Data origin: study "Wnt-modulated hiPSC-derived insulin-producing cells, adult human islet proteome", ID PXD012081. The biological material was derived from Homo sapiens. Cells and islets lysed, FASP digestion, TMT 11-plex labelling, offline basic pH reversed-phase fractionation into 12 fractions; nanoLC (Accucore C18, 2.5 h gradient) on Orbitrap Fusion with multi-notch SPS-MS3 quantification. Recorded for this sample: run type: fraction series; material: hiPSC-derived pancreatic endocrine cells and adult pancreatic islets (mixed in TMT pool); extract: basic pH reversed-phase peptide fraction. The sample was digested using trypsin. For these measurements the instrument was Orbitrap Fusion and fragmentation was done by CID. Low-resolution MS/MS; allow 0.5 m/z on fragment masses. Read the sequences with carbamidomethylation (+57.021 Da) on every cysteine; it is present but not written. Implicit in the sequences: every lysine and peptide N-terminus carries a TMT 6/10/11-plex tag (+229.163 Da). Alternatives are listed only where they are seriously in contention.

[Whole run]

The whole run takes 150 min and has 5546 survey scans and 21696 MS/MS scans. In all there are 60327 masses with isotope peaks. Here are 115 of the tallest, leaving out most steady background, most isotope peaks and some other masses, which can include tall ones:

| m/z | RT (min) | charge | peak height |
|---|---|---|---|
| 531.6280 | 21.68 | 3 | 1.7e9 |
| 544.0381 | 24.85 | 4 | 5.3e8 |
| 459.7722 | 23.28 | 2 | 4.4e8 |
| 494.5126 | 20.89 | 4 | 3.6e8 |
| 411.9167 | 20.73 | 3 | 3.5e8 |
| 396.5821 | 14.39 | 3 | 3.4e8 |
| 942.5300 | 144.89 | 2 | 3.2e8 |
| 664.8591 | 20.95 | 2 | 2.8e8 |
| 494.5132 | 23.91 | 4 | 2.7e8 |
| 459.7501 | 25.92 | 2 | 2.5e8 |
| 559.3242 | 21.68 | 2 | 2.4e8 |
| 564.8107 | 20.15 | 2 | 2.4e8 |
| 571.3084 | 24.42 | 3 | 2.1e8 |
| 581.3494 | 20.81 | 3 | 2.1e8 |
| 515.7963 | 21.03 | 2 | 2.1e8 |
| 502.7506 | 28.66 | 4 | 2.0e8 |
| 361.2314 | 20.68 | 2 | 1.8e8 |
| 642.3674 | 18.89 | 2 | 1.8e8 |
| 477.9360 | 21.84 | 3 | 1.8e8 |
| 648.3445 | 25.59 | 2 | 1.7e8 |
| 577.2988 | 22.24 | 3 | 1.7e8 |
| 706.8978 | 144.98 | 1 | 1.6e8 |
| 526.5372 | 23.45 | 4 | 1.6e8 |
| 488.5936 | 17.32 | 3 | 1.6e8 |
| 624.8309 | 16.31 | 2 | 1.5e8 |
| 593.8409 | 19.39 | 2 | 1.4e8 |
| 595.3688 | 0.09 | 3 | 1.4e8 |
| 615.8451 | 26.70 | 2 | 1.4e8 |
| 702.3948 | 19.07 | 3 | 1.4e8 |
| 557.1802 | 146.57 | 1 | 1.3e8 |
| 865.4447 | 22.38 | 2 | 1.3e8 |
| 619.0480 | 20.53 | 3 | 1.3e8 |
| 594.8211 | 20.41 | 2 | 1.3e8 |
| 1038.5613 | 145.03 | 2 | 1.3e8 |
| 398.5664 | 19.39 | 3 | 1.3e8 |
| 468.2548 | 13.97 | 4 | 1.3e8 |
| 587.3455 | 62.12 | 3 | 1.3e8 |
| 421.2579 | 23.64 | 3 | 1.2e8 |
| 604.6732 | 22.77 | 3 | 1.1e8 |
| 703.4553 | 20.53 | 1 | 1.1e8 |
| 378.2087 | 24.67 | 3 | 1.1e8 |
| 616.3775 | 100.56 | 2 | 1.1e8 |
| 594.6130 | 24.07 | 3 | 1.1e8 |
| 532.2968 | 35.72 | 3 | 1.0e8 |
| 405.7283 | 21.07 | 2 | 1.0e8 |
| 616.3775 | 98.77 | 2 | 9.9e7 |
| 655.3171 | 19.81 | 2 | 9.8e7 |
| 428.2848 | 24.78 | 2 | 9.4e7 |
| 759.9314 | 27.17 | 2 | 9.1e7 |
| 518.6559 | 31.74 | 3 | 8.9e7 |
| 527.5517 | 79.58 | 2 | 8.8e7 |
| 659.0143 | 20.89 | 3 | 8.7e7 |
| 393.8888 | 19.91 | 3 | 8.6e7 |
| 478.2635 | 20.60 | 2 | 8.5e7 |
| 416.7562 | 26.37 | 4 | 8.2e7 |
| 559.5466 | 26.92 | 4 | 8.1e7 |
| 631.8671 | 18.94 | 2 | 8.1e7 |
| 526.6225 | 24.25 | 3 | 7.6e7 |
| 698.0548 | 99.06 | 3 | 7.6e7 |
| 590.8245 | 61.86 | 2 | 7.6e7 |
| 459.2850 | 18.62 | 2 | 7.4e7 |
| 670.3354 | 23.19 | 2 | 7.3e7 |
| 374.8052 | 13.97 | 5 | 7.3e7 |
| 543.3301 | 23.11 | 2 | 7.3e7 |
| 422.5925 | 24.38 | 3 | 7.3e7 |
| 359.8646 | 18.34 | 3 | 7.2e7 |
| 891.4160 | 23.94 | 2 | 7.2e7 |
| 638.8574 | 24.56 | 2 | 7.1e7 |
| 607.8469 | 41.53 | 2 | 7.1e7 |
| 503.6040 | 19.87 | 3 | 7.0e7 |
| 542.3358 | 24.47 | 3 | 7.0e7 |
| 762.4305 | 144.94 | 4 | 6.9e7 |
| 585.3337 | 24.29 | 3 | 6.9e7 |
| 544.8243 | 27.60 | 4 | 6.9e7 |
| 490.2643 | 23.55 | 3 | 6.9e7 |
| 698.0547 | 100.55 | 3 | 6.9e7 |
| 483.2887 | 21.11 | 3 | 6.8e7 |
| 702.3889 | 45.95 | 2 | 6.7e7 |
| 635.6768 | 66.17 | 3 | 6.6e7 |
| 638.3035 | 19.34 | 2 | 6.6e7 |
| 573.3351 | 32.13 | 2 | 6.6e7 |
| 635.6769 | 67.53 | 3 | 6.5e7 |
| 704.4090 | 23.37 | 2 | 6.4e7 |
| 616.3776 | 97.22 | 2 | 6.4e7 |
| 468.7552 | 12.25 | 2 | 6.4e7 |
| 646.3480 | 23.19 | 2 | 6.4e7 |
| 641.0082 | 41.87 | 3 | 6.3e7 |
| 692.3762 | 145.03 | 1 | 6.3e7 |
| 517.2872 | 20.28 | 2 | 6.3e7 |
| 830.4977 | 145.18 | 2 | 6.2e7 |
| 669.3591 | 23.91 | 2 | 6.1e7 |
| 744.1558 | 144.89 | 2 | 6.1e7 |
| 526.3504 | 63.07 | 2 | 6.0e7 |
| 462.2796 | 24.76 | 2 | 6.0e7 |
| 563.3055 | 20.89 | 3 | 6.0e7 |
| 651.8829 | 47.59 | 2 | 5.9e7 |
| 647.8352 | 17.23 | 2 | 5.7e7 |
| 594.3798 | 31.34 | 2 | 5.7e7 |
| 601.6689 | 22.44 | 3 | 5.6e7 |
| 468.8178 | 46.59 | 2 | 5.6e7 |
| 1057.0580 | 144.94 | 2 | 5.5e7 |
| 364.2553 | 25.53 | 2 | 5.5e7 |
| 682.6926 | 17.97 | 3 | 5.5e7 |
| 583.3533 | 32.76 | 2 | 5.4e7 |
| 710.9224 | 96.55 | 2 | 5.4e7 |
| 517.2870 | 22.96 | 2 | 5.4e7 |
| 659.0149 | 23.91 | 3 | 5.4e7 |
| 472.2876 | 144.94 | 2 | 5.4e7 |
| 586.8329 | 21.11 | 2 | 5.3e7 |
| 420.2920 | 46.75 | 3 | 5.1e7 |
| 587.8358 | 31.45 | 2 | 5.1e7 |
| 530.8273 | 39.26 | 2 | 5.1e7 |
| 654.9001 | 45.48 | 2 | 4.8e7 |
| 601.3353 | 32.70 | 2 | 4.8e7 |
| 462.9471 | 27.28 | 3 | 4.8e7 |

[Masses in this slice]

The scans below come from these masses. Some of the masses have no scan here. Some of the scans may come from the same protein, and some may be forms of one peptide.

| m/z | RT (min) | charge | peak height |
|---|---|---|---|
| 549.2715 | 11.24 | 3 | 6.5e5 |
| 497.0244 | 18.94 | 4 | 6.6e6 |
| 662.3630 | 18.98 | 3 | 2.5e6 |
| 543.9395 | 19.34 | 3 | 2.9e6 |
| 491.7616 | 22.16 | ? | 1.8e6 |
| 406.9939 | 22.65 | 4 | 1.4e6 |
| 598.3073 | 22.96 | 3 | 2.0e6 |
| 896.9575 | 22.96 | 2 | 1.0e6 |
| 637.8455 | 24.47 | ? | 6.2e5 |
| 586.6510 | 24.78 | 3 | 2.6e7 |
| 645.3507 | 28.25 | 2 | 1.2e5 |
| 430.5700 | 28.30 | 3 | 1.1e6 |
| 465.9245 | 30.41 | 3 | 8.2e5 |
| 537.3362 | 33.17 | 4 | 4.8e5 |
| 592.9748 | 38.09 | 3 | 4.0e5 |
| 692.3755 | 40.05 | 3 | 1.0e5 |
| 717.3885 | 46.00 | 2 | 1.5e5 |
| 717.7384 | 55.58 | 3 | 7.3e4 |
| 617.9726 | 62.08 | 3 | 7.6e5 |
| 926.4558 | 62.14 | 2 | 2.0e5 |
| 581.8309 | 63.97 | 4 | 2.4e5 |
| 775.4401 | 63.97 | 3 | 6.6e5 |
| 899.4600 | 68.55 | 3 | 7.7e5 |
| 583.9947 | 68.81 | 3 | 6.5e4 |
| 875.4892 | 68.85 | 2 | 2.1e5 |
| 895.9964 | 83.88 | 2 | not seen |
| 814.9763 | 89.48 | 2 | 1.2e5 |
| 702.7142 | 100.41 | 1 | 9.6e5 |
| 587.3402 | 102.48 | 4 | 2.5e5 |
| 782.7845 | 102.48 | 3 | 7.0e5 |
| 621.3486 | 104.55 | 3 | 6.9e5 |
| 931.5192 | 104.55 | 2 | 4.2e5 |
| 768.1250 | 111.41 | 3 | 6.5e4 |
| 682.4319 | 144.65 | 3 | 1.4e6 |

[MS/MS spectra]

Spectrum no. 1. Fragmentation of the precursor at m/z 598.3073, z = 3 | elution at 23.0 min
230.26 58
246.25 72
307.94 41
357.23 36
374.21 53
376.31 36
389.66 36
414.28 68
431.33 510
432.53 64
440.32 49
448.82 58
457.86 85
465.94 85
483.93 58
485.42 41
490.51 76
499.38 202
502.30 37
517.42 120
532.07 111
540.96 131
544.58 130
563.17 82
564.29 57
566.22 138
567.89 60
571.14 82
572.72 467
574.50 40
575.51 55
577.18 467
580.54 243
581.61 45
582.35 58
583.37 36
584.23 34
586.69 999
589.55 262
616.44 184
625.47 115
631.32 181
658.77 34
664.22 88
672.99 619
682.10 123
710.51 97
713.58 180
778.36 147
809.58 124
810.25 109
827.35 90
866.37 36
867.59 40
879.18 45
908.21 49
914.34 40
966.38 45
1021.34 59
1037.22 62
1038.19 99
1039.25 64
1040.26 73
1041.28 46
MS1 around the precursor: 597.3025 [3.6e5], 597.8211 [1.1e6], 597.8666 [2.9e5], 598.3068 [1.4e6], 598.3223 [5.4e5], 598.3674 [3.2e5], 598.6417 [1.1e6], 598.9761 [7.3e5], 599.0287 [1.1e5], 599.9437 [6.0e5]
What each peak is: 246.25 [y2+ +AR]; 374.21 [y3+ +Q]; 431.33 [y4+ +G]; 544.58 [y5+ +I]; 631.32 [y6+ +S]; 778.36 [y7+ +M(ox)]; 440.32 [y8++ +T]; 483.93 [y9++ +S]; 540.96 [y10++ +N]; 517.42 [b3+ +GET]; 713.58 [b5+ +PV]; 827.35 [b6+ +N]; 457.86 [b7++ +S]; 625.47 [b10++ +TM(ox)S]; 682.10 [b11++ +I]; 710.51 [b12++ +G]; 810.25 [b14++ +QA]; 532.07 [y10-H2O++]; 809.58 [b6-H2O+]; 572.72 [b9-H2O++]; 616.44 [b10-H2O++]; 672.99 [b11-H2O++]; 499.38 [b3-H2O+ or b8-H2O++]; 432.53 [y4+ isotope]
Likeliest peptide: GETPVNSTM(ox)SIGQAR
Confidence in the match: 0.99

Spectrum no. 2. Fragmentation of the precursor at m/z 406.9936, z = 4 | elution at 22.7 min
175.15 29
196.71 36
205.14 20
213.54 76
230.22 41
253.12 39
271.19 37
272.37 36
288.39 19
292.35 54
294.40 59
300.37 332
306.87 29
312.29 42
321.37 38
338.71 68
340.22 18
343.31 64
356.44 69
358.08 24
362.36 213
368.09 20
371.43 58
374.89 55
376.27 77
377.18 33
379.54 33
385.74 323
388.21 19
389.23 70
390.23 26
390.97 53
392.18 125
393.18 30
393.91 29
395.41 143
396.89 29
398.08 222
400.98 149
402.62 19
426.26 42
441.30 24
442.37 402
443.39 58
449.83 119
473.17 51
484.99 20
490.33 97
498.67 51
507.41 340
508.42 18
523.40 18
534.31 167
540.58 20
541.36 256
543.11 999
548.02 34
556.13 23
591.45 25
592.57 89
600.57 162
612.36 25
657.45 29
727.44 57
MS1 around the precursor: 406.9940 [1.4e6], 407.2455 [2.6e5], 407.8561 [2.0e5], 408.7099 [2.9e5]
What each peak is: 175.15 [y1+ +R]; 312.29 [y2+ +H]; 426.26 [y3+ +N]; 449.83 [y5++ +KD]; 300.37 [y5+++]; 507.41 [y6++ +D]; 362.36 [y7+++ +A]; 592.57 [y8++ +V]; 395.41 [y8+++]; 343.31 [b1+ +I]; 442.37 [b2+ +V]; 612.36 [b4+ +VA]; 727.44 [b5+ +D]; 600.57 [b7++ +KD]; 541.36 [y4+ or b3+]; 543.11 [b6++ or y7++]; 443.39 [b2+ isotope]
Likeliest peptide: IVVADKDNHR
Confidence in the match: 0.99

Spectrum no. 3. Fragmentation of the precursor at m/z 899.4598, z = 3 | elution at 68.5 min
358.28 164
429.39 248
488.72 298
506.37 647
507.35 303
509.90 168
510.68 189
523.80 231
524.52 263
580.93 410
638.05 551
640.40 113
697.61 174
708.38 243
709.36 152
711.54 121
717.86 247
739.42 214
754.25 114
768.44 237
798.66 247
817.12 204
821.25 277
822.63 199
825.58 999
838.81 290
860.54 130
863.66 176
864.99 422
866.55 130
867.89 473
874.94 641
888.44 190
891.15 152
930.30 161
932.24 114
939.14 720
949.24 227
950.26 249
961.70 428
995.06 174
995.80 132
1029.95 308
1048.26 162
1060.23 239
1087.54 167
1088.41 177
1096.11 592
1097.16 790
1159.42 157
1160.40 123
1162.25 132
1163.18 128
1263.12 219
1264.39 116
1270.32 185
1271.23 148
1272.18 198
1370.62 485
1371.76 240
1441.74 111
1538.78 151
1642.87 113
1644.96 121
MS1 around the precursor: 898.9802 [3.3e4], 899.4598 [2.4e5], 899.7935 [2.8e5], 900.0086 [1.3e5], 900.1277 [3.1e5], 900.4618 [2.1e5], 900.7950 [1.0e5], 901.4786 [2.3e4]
What each peak is: 506.37 [y4+]; 708.38 [y6+ +SD]; 821.25 [y7+ +I]; 523.80 [b6++]; 874.94 [b12++]; 995.06 [b14++ +QI]; 1096.11 [b16++ +SD]
Likeliest peptide: KCNGGAINCTNVQISDSPFR
Confidence in the match: 0.99

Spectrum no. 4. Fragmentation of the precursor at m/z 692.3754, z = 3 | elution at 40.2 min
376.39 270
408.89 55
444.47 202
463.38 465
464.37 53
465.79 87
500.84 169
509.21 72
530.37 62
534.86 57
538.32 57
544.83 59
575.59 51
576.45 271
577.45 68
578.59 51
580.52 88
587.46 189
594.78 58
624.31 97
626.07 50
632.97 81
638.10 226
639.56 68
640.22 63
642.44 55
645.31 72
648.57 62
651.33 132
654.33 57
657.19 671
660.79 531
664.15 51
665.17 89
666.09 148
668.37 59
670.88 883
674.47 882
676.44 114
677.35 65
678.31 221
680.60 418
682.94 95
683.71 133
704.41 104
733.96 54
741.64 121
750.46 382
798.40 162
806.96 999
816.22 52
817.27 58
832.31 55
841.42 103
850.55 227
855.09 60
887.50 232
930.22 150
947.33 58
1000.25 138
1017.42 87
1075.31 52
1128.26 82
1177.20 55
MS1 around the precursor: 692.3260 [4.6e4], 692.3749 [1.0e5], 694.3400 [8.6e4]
What each peak is: 376.39 [y1+ +K]; 463.38 [y2+ +S]; 576.45 [y3+ +L]; 704.41 [y4+ +Q]; 538.32 [y7++ +QDQ]; 530.37 [b4+]; 645.31 [b5+ +D]; 887.50 [b8+ +GNA]; 444.47 [b8++]; 500.84 [b9++ +L]; 750.46 [b13++]; 806.96 [b14++ +L]; 850.55 [b15++ +S]; 798.40 [b7-H2O+]; 741.64 [b13-H2O++]; 841.42 [b15-H2O++]; 464.37 [y2+ isotope]; 577.45 [y3+ isotope]
Likeliest peptide: AAGTDGNALQDQQLSK
Confidence in the match: 0.99

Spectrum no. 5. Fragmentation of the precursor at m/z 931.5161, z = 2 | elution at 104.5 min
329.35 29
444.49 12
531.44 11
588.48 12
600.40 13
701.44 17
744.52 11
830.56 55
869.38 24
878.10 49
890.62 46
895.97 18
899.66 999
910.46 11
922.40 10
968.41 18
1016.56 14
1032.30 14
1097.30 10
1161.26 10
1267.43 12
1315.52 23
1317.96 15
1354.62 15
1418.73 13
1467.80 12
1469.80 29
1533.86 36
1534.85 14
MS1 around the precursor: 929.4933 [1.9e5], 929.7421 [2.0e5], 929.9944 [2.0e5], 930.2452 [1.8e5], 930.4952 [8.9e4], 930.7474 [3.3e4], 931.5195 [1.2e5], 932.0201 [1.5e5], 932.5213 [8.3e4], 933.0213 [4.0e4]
What each peak is: 329.35 [y3+ +PGR]; 600.40 [y6+ +TAV]; 830.56 [b6+]; 1533.86 [b13+]; 1534.85 [b13+ isotope]
Likeliest peptide: TLSGLEVSM(ox)VTAVPGR
Confidence in the match: 0.90

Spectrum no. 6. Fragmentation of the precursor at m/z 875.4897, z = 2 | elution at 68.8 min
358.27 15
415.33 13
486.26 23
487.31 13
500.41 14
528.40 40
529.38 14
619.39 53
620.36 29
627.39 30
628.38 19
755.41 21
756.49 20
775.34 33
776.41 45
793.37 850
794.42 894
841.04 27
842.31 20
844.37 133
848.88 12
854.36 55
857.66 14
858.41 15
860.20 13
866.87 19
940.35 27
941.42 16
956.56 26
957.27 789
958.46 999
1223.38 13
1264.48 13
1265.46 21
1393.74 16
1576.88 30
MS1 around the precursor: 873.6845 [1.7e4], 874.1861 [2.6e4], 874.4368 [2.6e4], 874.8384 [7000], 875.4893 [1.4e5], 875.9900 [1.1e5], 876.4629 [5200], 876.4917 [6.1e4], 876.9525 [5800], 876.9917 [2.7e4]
What each peak is: 486.26 [y4+]; 793.37 [y7+ +PPI]; 528.40 [b3+ +QGI]; 627.39 [b4+ +V]; 755.41 [b5+ +Q]; 842.31 [b6+ +S]; 775.34 [y7-H2O+]; 776.41 [y7-NH3+]; 940.35 [b7-NH3+]; 529.38 [b3+ isotope]; 941.42 [b7-NH3+ isotope]
Likeliest peptide: QGIVQSDPPIPVDR
Confidence in the match: 0.99

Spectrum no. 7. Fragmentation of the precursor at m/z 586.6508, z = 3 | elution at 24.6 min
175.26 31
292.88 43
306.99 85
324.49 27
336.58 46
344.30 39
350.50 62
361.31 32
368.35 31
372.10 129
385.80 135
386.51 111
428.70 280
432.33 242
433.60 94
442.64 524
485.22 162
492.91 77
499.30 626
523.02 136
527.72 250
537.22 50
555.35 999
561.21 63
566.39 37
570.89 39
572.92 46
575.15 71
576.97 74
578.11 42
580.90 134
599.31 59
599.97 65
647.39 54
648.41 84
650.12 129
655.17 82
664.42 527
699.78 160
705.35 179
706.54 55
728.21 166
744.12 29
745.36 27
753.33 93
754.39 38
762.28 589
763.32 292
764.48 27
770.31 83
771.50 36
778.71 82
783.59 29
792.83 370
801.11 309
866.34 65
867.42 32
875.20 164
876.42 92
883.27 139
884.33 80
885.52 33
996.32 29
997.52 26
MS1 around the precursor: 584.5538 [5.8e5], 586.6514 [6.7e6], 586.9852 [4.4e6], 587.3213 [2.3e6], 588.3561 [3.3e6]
What each peak is: 175.26 [y1+ +R]; 361.31 [y3+ +GE]; 432.33 [y4+ +A]; 561.21 [y5+ +E]; 648.41 [y6+ +S]; 705.35 [y7+ +G]; 762.28 [y8+ +G]; 875.20 [y9+ +L]; 306.99 [b3++ +RPE]; 770.31 [b5+ +SA]; 385.80 [b5++]; 442.64 [b6++ +L]; 499.30 [b7++ +L]; 527.72 [b8++ +G]; 599.31 [b10++ +GS]; 699.78 [b12++ +EA]; 728.21 [b13++ +G]; 792.83 [b14++ +E]; 753.33 [b5-NH3+]; 580.90 [p-H2O+++]; 706.54 [y7+ isotope]; 754.39 [b5-NH3+ isotope]; 763.32 [y8+ isotope]; 771.50 [b5+ isotope]
Likeliest peptide: RPESALLGGSEAGER
Confidence in the match: 0.99

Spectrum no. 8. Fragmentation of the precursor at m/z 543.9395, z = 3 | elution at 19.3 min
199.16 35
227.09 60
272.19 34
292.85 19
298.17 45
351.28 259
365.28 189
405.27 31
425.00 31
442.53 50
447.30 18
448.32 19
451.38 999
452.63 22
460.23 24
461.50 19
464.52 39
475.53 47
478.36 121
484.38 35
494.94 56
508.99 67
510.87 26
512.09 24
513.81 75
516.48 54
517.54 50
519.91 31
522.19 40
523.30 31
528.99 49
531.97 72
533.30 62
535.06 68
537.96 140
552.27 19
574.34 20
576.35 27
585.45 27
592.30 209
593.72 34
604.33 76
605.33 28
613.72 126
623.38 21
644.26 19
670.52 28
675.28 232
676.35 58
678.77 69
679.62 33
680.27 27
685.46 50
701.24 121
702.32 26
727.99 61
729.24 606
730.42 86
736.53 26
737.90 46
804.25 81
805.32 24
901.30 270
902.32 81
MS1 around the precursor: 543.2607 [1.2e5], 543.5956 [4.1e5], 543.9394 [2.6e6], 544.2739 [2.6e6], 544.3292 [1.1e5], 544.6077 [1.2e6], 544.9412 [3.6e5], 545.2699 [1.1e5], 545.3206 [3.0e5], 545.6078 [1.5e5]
What each peak is: 533.30 [y4+]; 675.28 [y6+ +AA]; 804.25 [y7+ +E]; 901.30 [y8+ +P]; 451.38 [y8++]; 519.91 [y9++ +H]; 535.06 [b3+ +SMS]; 592.30 [b4+ +G]; 729.24 [b5+ +H]; 365.28 [b5++]; 478.36 [b7++ +PE]; 513.81 [b8++ +A]; 613.72 [b10++ +AQ]; 678.77 [b11++ +M]; 701.24 [a5+]; 537.96 [p-H2O+++]; 676.35 [y6+ isotope]; 730.42 [b5+ isotope]; 805.32 [y7+ isotope]; 902.32 [y8+ isotope]
Likeliest peptide: SMSGHPEAAQMVR
Confidence in the match: 0.99

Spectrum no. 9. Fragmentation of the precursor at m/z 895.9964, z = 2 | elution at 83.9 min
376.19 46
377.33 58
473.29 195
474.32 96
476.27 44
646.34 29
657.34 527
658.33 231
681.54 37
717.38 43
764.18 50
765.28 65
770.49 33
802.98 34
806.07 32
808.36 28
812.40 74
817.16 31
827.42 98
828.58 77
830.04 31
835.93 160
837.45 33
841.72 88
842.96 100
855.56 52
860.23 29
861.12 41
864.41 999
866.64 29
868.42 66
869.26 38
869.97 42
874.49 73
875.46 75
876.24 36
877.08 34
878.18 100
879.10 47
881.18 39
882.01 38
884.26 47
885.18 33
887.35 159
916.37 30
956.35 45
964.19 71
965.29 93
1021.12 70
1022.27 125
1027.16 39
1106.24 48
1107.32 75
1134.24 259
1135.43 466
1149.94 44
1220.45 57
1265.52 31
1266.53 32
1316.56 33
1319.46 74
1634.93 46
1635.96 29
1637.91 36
What each peak is: 376.19 [y1+ +K]; 473.29 [y2+ +P]; 657.34 [y4+ +PS]; 770.49 [y5+ +I]; 827.42 [y6+ +G]; 956.35 [y7+ +E]; 377.33 [b1+ +F]; 476.27 [b2+ +V]; 764.18 [b4+ +CQ]; 1134.24 [b8+]; 658.33 [y4+ isotope]
Likeliest peptide: FVCQAEGIPSPK
Confidence in the match: 0.99

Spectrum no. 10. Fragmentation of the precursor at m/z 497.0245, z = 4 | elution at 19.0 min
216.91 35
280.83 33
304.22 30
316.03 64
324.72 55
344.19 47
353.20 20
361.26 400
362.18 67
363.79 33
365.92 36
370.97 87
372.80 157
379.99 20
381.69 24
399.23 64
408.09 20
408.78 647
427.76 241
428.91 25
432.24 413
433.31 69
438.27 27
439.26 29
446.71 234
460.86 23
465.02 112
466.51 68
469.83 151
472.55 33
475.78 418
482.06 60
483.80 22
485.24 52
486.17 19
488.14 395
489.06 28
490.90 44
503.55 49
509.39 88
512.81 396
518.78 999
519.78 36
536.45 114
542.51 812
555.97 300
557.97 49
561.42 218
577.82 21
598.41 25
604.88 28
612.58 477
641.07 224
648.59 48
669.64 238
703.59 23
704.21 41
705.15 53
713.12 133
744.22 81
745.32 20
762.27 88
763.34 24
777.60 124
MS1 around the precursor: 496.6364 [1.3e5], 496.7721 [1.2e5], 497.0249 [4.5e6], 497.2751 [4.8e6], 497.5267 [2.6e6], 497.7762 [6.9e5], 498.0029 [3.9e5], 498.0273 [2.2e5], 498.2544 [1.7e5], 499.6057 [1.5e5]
Compared with scan 7, this peptide measures about 227.14 Da heavier. Recurring here: that scan's y3+, y4+, y5+ and y8+. Moved by the same mass, divided by the ion's charge: that scan's b6++ to 555.97 (b8++ here), b7++ to 612.58 (b9++ here), b8++ to 641.07 (b10++ here), b10++ to 713.12 (b12++ here).
What each peak is: 304.22 [y2+ +ER]; 361.26 [y3+ +G]; 432.24 [y4+ +A]; 561.42 [y5+ +E]; 762.27 [y8+ +GGS]; 381.69 [y8++]; 438.27 [y9++ +L]; 555.97 [b8++]; 370.97 [b8+++]; 612.58 [b9++ +L]; 408.78 [b9+++]; 641.07 [b10++ +G]; 427.76 [b10+++]; 669.64 [b11++ +G]; 446.71 [b11+++]; 713.12 [b12++ +S]; 475.78 [b12+++]; 777.60 [b13++ +E]; 518.78 [b13+++]; 542.51 [b14+++ +A]; 372.80 [y8-H2O++]; 362.18 [y3+ isotope]; 433.31 [y4+ isotope]; 763.34 [y8+ isotope]
Likeliest peptide: ARRPESALLGGSEAGER
Confidence in the match: 0.99

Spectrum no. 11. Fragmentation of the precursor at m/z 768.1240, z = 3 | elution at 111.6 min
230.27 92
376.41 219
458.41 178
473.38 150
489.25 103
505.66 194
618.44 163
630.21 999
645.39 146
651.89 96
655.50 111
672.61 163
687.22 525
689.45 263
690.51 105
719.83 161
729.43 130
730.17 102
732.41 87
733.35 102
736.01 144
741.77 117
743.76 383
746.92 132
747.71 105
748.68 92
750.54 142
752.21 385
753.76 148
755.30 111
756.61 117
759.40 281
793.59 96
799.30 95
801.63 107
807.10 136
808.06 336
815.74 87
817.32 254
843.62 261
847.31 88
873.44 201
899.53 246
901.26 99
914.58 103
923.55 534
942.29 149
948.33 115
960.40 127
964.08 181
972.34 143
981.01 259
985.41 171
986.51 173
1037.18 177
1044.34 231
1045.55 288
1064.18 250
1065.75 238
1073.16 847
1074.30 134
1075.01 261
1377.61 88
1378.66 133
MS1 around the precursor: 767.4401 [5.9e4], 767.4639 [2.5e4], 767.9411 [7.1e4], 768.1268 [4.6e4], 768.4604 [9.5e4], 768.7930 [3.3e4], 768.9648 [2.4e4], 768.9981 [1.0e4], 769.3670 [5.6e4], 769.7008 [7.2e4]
What each peak is: 376.41 [y1+ +K]; 618.44 [y3+ +LE]; 689.45 [y4+ +A]; 981.01 [y13++]; 458.41 [b2+ +ID]; 630.21 [b7++]; 687.22 [b8++ +N]; 743.76 [b9++ +I]; 899.53 [b12++ +QAL]; 964.08 [b13++ +E]; 690.51 [y4+ isotope]
Likeliest peptide: IDTLKNDNIQALEK
Confidence in the match: 0.99

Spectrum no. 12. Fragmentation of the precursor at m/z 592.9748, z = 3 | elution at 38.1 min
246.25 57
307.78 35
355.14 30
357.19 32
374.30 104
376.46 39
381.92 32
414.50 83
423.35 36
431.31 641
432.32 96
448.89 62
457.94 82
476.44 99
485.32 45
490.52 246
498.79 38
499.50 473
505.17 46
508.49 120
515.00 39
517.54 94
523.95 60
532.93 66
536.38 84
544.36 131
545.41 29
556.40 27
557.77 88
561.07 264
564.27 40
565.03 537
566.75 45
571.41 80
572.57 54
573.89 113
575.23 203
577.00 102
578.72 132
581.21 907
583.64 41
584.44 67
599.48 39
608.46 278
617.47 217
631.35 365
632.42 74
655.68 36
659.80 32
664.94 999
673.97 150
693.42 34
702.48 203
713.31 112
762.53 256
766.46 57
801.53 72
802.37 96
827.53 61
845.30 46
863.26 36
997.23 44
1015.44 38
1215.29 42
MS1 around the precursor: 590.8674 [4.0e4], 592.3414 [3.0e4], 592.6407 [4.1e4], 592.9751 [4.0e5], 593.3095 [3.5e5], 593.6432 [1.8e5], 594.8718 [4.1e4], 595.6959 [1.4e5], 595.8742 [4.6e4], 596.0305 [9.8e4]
Compared with scan 1, this peptide measures about 16.00 Da lighter. Recurring here: that scan's b5+, b6+, b7++, y2+, y3+, y4+, y5+ and y6+. Moved by the same mass, divided by the ion's charge: scan 1's b10++ to 617.47, b11++ to 673.97, b12++ to 702.48, b14++ to 802.37, y7+ to 762.53.
What each peak is: 246.25 [y2+ +AR]; 374.30 [y3+ +Q]; 431.31 [y4+ +G]; 544.36 [y5+ +I]; 631.35 [y6+ +S]; 762.53 [y7+ +M]; 381.92 [y7++]; 532.93 [y10++ +NST]; 517.54 [b3+ +GET]; 713.31 [b5+ +PV]; 827.53 [b6+ +N]; 457.94 [b7++ +S]; 1015.44 [b8+ +T]; 508.49 [b8++]; 617.47 [b10++ +MS]; 673.97 [b11++ +I]; 702.48 [b12++ +G]; 766.46 [b13++ +Q]; 802.37 [b14++ +A]; 448.89 [b7-H2O++]; 499.50 [b8-H2O++]; 565.03 [b9-H2O++]; 608.46 [b10-H2O++]; 664.94 [b11-H2O++]; 693.42 [b12-H2O++]; 545.41 [y5+ isotope]; 632.42 [y6+ isotope]
Likeliest peptide: GETPVNSTMSIGQAR
Confidence in the match: 0.99

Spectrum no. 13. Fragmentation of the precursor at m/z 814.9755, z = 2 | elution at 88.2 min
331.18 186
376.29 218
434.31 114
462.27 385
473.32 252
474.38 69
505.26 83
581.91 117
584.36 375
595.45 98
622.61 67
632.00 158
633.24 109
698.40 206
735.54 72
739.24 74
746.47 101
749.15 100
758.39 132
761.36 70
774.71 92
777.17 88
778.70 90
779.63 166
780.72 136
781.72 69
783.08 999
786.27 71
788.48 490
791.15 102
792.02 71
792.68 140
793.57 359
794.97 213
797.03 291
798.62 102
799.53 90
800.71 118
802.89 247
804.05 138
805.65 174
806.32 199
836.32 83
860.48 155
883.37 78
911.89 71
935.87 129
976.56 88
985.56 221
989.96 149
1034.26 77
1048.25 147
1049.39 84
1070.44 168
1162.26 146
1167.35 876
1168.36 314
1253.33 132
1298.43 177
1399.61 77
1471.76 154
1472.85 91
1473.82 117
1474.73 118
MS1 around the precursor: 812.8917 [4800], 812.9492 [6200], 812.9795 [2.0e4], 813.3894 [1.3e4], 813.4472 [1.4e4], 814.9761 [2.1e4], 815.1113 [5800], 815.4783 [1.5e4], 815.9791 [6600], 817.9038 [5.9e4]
What each peak is: 376.29 [y1+ +K]; 505.26 [y2+ +E]; 746.47 [y4+ +LQ]; 860.48 [y5+ +N]; 1070.44 [y7+ +PI]; 1167.35 [y8+ +P]; 584.36 [y8++]; 331.18 [b1+ +T]; 462.27 [b2+ +M]; 883.37 [b6+]; 434.31 [a2+]; 1168.36 [y8+ isotope]
Likeliest peptide: TMPPINLQEK
Confidence in the match: 0.99

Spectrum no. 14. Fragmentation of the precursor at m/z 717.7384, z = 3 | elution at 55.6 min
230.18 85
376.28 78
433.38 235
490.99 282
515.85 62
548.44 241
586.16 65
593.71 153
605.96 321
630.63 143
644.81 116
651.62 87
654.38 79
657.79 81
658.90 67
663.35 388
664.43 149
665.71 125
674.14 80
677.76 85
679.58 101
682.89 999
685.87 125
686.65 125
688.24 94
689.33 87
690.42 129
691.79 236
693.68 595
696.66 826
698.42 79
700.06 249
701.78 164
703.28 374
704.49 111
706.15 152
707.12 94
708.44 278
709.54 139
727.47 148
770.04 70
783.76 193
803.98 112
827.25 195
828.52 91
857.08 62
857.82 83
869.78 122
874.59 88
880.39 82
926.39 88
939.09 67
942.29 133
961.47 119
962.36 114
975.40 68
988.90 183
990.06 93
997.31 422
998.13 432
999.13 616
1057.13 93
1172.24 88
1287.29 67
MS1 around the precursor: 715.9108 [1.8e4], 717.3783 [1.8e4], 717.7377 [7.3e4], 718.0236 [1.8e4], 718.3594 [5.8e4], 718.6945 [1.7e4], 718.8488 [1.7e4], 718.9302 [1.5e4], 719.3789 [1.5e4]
What each peak is: 376.28 [y1+ +K]; 593.71 [y6++]; 803.98 [y9++ +YEE]; 869.78 [y10++ +M]; 926.39 [y11++ +I]; 708.44 [b4+]; 690.42 [b4-H2O+]; 709.54 [b4+ isotope]
Likeliest peptide: AIMYEETTYSKK
Confidence in the match: 0.90

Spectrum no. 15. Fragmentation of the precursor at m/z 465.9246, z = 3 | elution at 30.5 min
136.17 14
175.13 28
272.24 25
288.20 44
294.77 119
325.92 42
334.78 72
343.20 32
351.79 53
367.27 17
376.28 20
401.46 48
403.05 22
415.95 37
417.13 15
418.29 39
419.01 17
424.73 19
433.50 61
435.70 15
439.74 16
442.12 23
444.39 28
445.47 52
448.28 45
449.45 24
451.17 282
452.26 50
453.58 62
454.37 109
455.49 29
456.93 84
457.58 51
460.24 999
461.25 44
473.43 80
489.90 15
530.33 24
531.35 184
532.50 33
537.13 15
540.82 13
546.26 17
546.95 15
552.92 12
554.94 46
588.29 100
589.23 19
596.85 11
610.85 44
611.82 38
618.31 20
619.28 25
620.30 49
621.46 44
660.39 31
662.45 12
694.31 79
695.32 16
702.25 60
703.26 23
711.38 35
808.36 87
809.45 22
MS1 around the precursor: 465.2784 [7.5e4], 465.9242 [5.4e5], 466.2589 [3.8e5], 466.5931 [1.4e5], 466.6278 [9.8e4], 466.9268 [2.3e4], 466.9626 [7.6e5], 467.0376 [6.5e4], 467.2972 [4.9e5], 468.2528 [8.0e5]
What each peak is: 175.13 [y1+ +R]; 288.20 [y2+ +L]; 451.17 [y3+ +Y]; 588.29 [y4+ +H]; 294.77 [y4++]; 702.25 [y5+ +N]; 351.79 [y5++]; 418.29 [b2+ +ST]; 694.31 [b4+ +LY]; 808.36 [b5+ +N]; 473.43 [b6++ +H]; 531.35 [b3+ or y8-H2O++]; 460.24 [p-H2O+++]; 452.26 [y3+ isotope]; 589.23 [y4+ isotope]; 695.32 [b4+ isotope]; 703.26 [y5+ isotope]; 809.45 [b5+ isotope]
Likeliest peptide: STLYNHYLR
Confidence in the match: 0.99

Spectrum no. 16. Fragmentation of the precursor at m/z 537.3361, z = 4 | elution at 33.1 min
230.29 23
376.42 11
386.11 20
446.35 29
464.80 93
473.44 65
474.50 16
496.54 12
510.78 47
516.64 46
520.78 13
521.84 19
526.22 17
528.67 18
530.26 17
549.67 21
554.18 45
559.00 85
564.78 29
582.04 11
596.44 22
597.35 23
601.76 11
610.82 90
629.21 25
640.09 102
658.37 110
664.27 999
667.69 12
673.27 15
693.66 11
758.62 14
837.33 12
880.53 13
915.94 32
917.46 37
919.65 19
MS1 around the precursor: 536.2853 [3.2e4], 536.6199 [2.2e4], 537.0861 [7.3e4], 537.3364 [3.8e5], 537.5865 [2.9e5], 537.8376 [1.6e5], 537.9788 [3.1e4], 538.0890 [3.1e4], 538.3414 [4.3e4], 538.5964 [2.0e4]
What each peak is: 473.44 [y2+ +PK]; 464.80 [y4++ +PK]; 629.21 [y7++ +ESL]; 915.94 [y10++ +SKE]; 554.18 [b6++]; 559.00 [b9+++ +LPK]; 386.11 [b2-H2O+]; 610.82 [b7++ or y10+++]; 474.50 [y2+ isotope]
Likeliest peptide: SSKEESLPKPK
Confidence in the match: 0.99

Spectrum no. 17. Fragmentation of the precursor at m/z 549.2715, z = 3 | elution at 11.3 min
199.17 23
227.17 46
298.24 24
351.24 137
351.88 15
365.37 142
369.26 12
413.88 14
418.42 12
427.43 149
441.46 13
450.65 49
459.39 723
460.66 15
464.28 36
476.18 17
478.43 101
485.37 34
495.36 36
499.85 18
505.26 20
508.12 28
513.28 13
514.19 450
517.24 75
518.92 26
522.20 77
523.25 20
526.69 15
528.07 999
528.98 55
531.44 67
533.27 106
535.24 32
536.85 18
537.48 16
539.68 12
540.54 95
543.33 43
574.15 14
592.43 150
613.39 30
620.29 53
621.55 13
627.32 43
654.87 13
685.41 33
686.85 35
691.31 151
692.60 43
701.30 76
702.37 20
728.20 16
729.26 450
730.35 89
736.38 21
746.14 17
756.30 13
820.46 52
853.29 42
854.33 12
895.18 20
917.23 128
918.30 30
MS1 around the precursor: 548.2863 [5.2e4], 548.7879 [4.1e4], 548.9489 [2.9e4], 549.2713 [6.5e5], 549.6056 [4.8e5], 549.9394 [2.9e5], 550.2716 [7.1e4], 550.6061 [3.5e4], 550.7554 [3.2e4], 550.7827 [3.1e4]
Compared with scan 8, the neutral mass is about 16.00 Da heavier. The peaks in common include scan 8's b3+, b4+, b5+, b7++, b8++ and b10++. Moved by the same mass, divided by the ion's charge: scan 8's b11++ to 686.85, y6+ to 691.31, y7+ to 820.46, y8+ to 917.23, y8++ to 459.39.
What each peak is: 620.29 [y5+]; 691.31 [y6+ +A]; 820.46 [y7+ +E]; 917.23 [y8+ +P]; 459.39 [y8++]; 528.07 [y9++ +H]; 535.24 [b3+ +SMS]; 592.43 [b4+ +G]; 729.26 [b5+ +H]; 478.43 [b7++ +PE]; 514.19 [b8++ +A]; 613.39 [b10++ +AQ]; 686.85 [b11++ +M(ox)]; 736.38 [b12++ +V]; 517.24 [b3-H2O+]; 540.54 [b9-H2O++]; 365.37 [b5++ or y10-H2O+++]; 730.35 [b5+ isotope]; 918.30 [y8+ isotope]
Likeliest peptide: SMSGHPEAAQM(ox)VR
Confidence in the match: 0.99

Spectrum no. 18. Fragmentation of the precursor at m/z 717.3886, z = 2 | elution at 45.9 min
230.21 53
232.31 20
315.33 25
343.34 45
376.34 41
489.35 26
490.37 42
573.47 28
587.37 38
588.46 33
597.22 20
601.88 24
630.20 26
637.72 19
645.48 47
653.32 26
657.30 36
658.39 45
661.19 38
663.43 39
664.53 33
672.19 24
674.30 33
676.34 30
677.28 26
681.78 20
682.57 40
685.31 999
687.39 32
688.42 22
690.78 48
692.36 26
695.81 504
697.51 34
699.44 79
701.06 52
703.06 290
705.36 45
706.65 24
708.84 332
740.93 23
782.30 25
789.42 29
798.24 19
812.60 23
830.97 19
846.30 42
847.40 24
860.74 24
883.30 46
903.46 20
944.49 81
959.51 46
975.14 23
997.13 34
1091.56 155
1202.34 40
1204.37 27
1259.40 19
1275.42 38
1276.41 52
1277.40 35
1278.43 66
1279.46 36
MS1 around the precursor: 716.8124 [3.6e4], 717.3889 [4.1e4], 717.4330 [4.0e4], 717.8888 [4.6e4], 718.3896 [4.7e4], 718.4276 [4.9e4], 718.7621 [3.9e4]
What each peak is: 232.31 [y2+ +GR]; 645.48 [y6+]; 944.49 [y9+ +GNQ]; 1091.56 [y10+ +F]; 490.37 [b2+ +IF]; 789.42 [b5+ +GNQ]; 959.51 [b7+ +GL]; 315.33 [a1+]; 708.84 [p-H2O++]
Likeliest peptide: IFGNQGLNEGR
Confidence in the match: 0.99

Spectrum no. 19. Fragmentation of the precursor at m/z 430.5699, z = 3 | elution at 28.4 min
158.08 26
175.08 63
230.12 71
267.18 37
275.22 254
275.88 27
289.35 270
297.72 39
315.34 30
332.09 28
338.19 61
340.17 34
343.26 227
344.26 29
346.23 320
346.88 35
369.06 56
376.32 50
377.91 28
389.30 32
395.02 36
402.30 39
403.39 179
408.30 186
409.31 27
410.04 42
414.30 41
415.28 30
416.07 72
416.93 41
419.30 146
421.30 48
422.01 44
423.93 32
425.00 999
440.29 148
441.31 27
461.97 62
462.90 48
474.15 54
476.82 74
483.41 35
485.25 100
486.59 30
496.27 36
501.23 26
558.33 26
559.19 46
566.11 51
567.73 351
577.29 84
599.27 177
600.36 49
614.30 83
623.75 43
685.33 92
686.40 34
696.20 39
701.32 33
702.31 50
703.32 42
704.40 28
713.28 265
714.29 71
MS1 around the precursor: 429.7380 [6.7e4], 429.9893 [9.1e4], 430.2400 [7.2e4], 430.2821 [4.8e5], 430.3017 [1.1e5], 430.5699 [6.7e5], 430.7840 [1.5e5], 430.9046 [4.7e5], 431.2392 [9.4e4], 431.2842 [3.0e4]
What each peak is: 175.08 [y1+ +R]; 338.19 [y2+ +Y]; 485.25 [y3+ +F]; 599.27 [y4+ +N]; 713.28 [y5+ +N]; 343.26 [b1+ +I]; 440.29 [b2+ +P]; 577.29 [b3+ +H]; 289.35 [b3++]; 346.23 [b4++ +N]; 403.39 [b5++ +N]; 158.08 [y1-NH3+]; 441.31 [b2+ isotope]; 600.36 [y4+ isotope]; 714.29 [y5+ isotope]
Likeliest peptide: IPHNNFYR
Confidence in the match: 0.99

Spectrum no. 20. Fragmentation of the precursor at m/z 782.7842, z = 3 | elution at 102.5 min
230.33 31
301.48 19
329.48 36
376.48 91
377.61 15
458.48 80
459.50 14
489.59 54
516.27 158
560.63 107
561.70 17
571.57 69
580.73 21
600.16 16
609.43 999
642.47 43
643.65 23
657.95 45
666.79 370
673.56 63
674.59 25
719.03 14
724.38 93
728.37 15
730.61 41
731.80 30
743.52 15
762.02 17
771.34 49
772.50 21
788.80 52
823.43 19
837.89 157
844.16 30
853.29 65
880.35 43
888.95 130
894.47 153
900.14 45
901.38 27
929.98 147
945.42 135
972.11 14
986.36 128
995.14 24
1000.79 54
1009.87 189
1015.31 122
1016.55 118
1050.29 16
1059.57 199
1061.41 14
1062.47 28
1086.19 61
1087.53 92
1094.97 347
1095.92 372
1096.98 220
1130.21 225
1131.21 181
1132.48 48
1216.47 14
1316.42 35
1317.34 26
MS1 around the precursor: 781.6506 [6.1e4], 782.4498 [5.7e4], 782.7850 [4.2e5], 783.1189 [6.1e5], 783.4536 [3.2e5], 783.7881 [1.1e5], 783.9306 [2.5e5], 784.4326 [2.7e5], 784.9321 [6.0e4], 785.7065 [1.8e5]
What each peak is: 376.48 [y1+ +K]; 489.59 [y2+ +I]; 560.63 [y3+ +A]; 516.27 [y5++ +KI]; 580.73 [y6++ +E]; 666.79 [y8++ +DG]; 724.38 [y9++ +D]; 788.80 [y10++ +E]; 853.29 [y11++ +E]; 888.95 [y12++ +A]; 945.42 [y13++ +L]; 1009.87 [y14++ +E]; 329.48 [b1+ +V]; 458.48 [b2+ +E]; 571.57 [b3+ +L]; 642.47 [b4+ +A]; 837.89 [b11++]; 894.47 [b12++ +I]; 929.98 [b13++ +A]; 986.36 [b14++ +I]; 844.16 [y11-H2O++]; 1000.79 [y14-H2O++]; 377.61 [y1+ isotope]; 459.50 [b2+ isotope]; 561.70 [y3+ isotope]; 643.65 [b4+ isotope]
Likeliest peptide: VELAEEDDGEKIAIK
Confidence in the match: 0.99

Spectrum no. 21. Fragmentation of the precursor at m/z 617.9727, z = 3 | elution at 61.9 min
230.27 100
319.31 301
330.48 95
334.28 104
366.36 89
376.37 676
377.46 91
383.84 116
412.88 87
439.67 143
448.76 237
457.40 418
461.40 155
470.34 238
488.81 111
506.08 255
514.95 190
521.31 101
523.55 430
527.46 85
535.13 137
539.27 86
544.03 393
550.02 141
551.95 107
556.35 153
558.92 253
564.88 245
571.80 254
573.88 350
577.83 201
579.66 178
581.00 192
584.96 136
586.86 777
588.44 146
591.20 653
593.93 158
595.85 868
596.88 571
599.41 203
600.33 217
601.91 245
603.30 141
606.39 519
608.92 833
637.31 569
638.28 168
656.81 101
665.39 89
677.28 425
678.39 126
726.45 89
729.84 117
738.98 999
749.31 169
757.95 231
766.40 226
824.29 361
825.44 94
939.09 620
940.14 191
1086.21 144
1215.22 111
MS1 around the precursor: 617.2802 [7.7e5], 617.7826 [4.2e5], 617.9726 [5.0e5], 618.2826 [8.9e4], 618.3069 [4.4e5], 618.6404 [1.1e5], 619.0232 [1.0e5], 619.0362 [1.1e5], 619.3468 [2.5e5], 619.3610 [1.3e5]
What each peak is: 376.37 [y1+ +K]; 523.55 [y2+ +M(ox)]; 637.31 [y3+ +N]; 319.31 [y3++]; 766.40 [y4+ +E]; 383.84 [y4++]; 457.40 [y5++ +F]; 514.95 [y6++ +D]; 588.44 [y7++ +F]; 606.39 [b4+]; 677.28 [b5+ +A]; 824.29 [b6+ +F]; 412.88 [b6++]; 470.34 [b7++ +D]; 544.03 [b8++ +F]; 738.98 [b11++ +ENM(ox)]; 749.31 [y4-NH3+]; 461.40 [b7-H2O++]; 599.41 [b9-H2O++]; 665.39 [b10++ or y9-H2O++]; 377.46 [y1+ isotope]; 638.28 [y3+ isotope]; 678.39 [b5+ isotope]; 825.44 [b6+ isotope]
Likeliest peptide: M(ox)AGTAFDFENM(ox)K
Confidence in the match: 0.99

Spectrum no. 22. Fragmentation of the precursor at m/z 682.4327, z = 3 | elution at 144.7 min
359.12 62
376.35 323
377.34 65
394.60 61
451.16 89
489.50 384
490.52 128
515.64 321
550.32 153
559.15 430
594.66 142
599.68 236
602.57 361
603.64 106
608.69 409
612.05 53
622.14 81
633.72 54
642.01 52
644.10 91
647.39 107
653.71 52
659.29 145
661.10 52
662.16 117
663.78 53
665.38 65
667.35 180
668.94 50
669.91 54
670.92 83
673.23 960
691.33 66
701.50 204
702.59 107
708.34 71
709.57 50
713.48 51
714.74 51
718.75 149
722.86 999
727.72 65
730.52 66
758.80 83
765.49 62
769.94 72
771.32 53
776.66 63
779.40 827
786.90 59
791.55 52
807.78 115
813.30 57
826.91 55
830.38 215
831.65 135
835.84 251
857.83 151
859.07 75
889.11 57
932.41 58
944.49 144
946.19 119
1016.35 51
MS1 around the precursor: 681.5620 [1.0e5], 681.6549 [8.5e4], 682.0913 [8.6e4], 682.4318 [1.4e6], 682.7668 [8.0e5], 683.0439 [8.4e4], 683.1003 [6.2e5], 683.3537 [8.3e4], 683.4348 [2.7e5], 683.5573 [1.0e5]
What each peak is: 376.35 [y1+ +K]; 489.50 [y2+ +I]; 602.57 [y3+ +L]; 701.50 [y4+ +V]; 830.38 [y5+ +E]; 665.38 [y10++]; 451.16 [b4++]; 515.64 [b5++ +E]; 559.15 [b6++ +S]; 608.69 [b7++ +V]; 673.23 [b8++ +E]; 722.86 [b9++ +V]; 779.40 [b10++ +L]; 835.84 [b11++ +I]; 599.68 [b7-H2O++]; 377.34 [y1+ isotope]; 490.52 [y2+ isotope]; 603.64 [y3+ isotope]; 702.59 [y4+ isotope]
Likeliest peptide: KEALESVEVLIK
Confidence in the match: 0.99

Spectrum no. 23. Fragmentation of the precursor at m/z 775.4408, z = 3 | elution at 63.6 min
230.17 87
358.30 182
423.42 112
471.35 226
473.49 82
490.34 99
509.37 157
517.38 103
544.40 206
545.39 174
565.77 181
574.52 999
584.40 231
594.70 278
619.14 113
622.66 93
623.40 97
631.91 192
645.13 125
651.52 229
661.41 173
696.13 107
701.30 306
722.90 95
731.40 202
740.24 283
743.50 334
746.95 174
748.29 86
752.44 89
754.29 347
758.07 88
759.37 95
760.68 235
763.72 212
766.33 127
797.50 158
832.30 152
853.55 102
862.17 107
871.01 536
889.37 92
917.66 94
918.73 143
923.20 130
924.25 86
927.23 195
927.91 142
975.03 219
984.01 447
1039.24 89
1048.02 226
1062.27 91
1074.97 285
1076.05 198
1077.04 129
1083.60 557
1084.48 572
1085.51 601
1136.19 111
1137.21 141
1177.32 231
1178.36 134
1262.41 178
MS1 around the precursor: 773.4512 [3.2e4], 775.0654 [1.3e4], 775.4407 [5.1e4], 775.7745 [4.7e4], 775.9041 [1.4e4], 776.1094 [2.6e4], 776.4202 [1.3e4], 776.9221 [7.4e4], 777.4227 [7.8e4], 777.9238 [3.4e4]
What each peak is: 490.34 [y2+ +NK]; 517.38 [y5++ +GKE]; 574.52 [y6++ +N]; 631.91 [y7++ +D]; 746.95 [y9++ +TE]; 797.50 [y10++ +T]; 871.01 [y11++ +F]; 927.91 [y12++ +I]; 984.01 [y13++ +L]; 471.35 [b2+ +QL]; 584.40 [b3+ +I]; 731.40 [b4+ +F]; 832.30 [b5+ +T]; 853.55 [b11++]; 358.30 [b1+ or y1-H2O+]; 975.03 [b13++ or y13-H2O++]
Likeliest peptide: QLIFTTEDNGKENK
Confidence in the match: 0.99

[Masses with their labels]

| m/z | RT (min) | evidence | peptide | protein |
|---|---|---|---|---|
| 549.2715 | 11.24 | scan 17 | SMSGHPEAAQM(ox)VR | CKAP5 |
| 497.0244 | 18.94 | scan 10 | ARRPESALLGGSEAGER | VGF |
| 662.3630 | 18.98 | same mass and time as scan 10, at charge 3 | ARRPESALLGGSEAGER | VGF |
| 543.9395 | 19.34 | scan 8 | SMSGHPEAAQMVR | CKAP5 |
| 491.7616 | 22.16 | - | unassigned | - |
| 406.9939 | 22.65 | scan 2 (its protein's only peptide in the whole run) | IVVADKDNHR | TRIM71 (rests on one peptide) |
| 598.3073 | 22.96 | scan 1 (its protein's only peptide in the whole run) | GETPVNSTM(ox)SIGQAR | GNG3 (rests on one peptide) |
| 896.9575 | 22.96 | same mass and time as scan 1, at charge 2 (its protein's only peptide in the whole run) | GETPVNSTM(ox)SIGQAR | GNG3 (rests on one peptide) |
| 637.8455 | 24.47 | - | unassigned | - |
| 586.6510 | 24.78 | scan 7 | RPESALLGGSEAGER | VGF |
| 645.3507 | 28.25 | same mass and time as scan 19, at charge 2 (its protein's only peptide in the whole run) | IPHNNFYR | ABHD6 (rests on one peptide) |
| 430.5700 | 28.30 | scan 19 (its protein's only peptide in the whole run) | IPHNNFYR | ABHD6 (rests on one peptide) |
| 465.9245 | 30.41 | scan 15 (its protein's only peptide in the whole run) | STLYNHYLR | RFX3 (rests on one peptide) |
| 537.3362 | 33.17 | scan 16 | SSKEESLPKPK | APOOL |
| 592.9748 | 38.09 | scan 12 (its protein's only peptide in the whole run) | GETPVNSTMSIGQAR | GNG3 (rests on one peptide) |
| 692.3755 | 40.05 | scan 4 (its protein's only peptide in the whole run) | AAGTDGNALQDQQLSK | ARAP2 (rests on one peptide) |
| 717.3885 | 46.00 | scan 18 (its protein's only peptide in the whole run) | IFGNQGLNEGR | OTUD3 (rests on one peptide) |
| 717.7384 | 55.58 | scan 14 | AIMYEETTYSKK | MSH6 |
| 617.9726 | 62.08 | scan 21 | M(ox)AGTAFDFENM(ox)K | GDI1 |
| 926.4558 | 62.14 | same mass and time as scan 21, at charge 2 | M(ox)AGTAFDFENM(ox)K | GDI1 |
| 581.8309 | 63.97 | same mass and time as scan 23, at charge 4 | QLIFTTEDNGKENK | TSNAX |
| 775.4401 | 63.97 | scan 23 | QLIFTTEDNGKENK | TSNAX |
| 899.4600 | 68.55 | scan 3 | KCNGGAINCTNVQISDSPFR | PPA2 |
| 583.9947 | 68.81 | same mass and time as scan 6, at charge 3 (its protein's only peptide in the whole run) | QGIVQSDPPIPVDR | GGA3 (rests on one peptide) |
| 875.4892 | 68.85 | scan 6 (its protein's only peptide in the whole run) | QGIVQSDPPIPVDR | GGA3 (rests on one peptide) |
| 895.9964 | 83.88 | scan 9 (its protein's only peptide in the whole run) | FVCQAEGIPSPK | PRTG (rests on one peptide) |
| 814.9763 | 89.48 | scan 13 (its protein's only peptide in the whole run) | TMPPINLQEK | EDC4 (rests on one peptide) |
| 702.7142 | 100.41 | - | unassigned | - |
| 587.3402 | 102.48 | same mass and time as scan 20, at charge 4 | VELAEEDDGEKIAIK | WNK1 |
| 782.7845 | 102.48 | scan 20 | VELAEEDDGEKIAIK | WNK1 |
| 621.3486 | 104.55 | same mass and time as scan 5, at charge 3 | TLSGLEVSM(ox)VTAVPGR | GSR |
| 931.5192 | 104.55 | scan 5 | TLSGLEVSM(ox)VTAVPGR | GSR |
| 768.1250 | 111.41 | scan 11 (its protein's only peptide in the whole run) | IDTLKNDNIQALEK | PATJ (rests on one peptide) |
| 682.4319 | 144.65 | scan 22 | KEALESVEVLIK | CKAP5 |

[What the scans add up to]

- Scans 7 and 10: 2 peptides of Neurosecretory protein VGF (VGF, O15240). These scans cover residues 279-295 of its 615 residues.
- Scans 8, 17 and 22: 2 peptides of Cytoskeleton-associated protein 5 (CKAP5, Q14008). These scans cover residues 297-308 and 1469-1481 of its 2032 residues.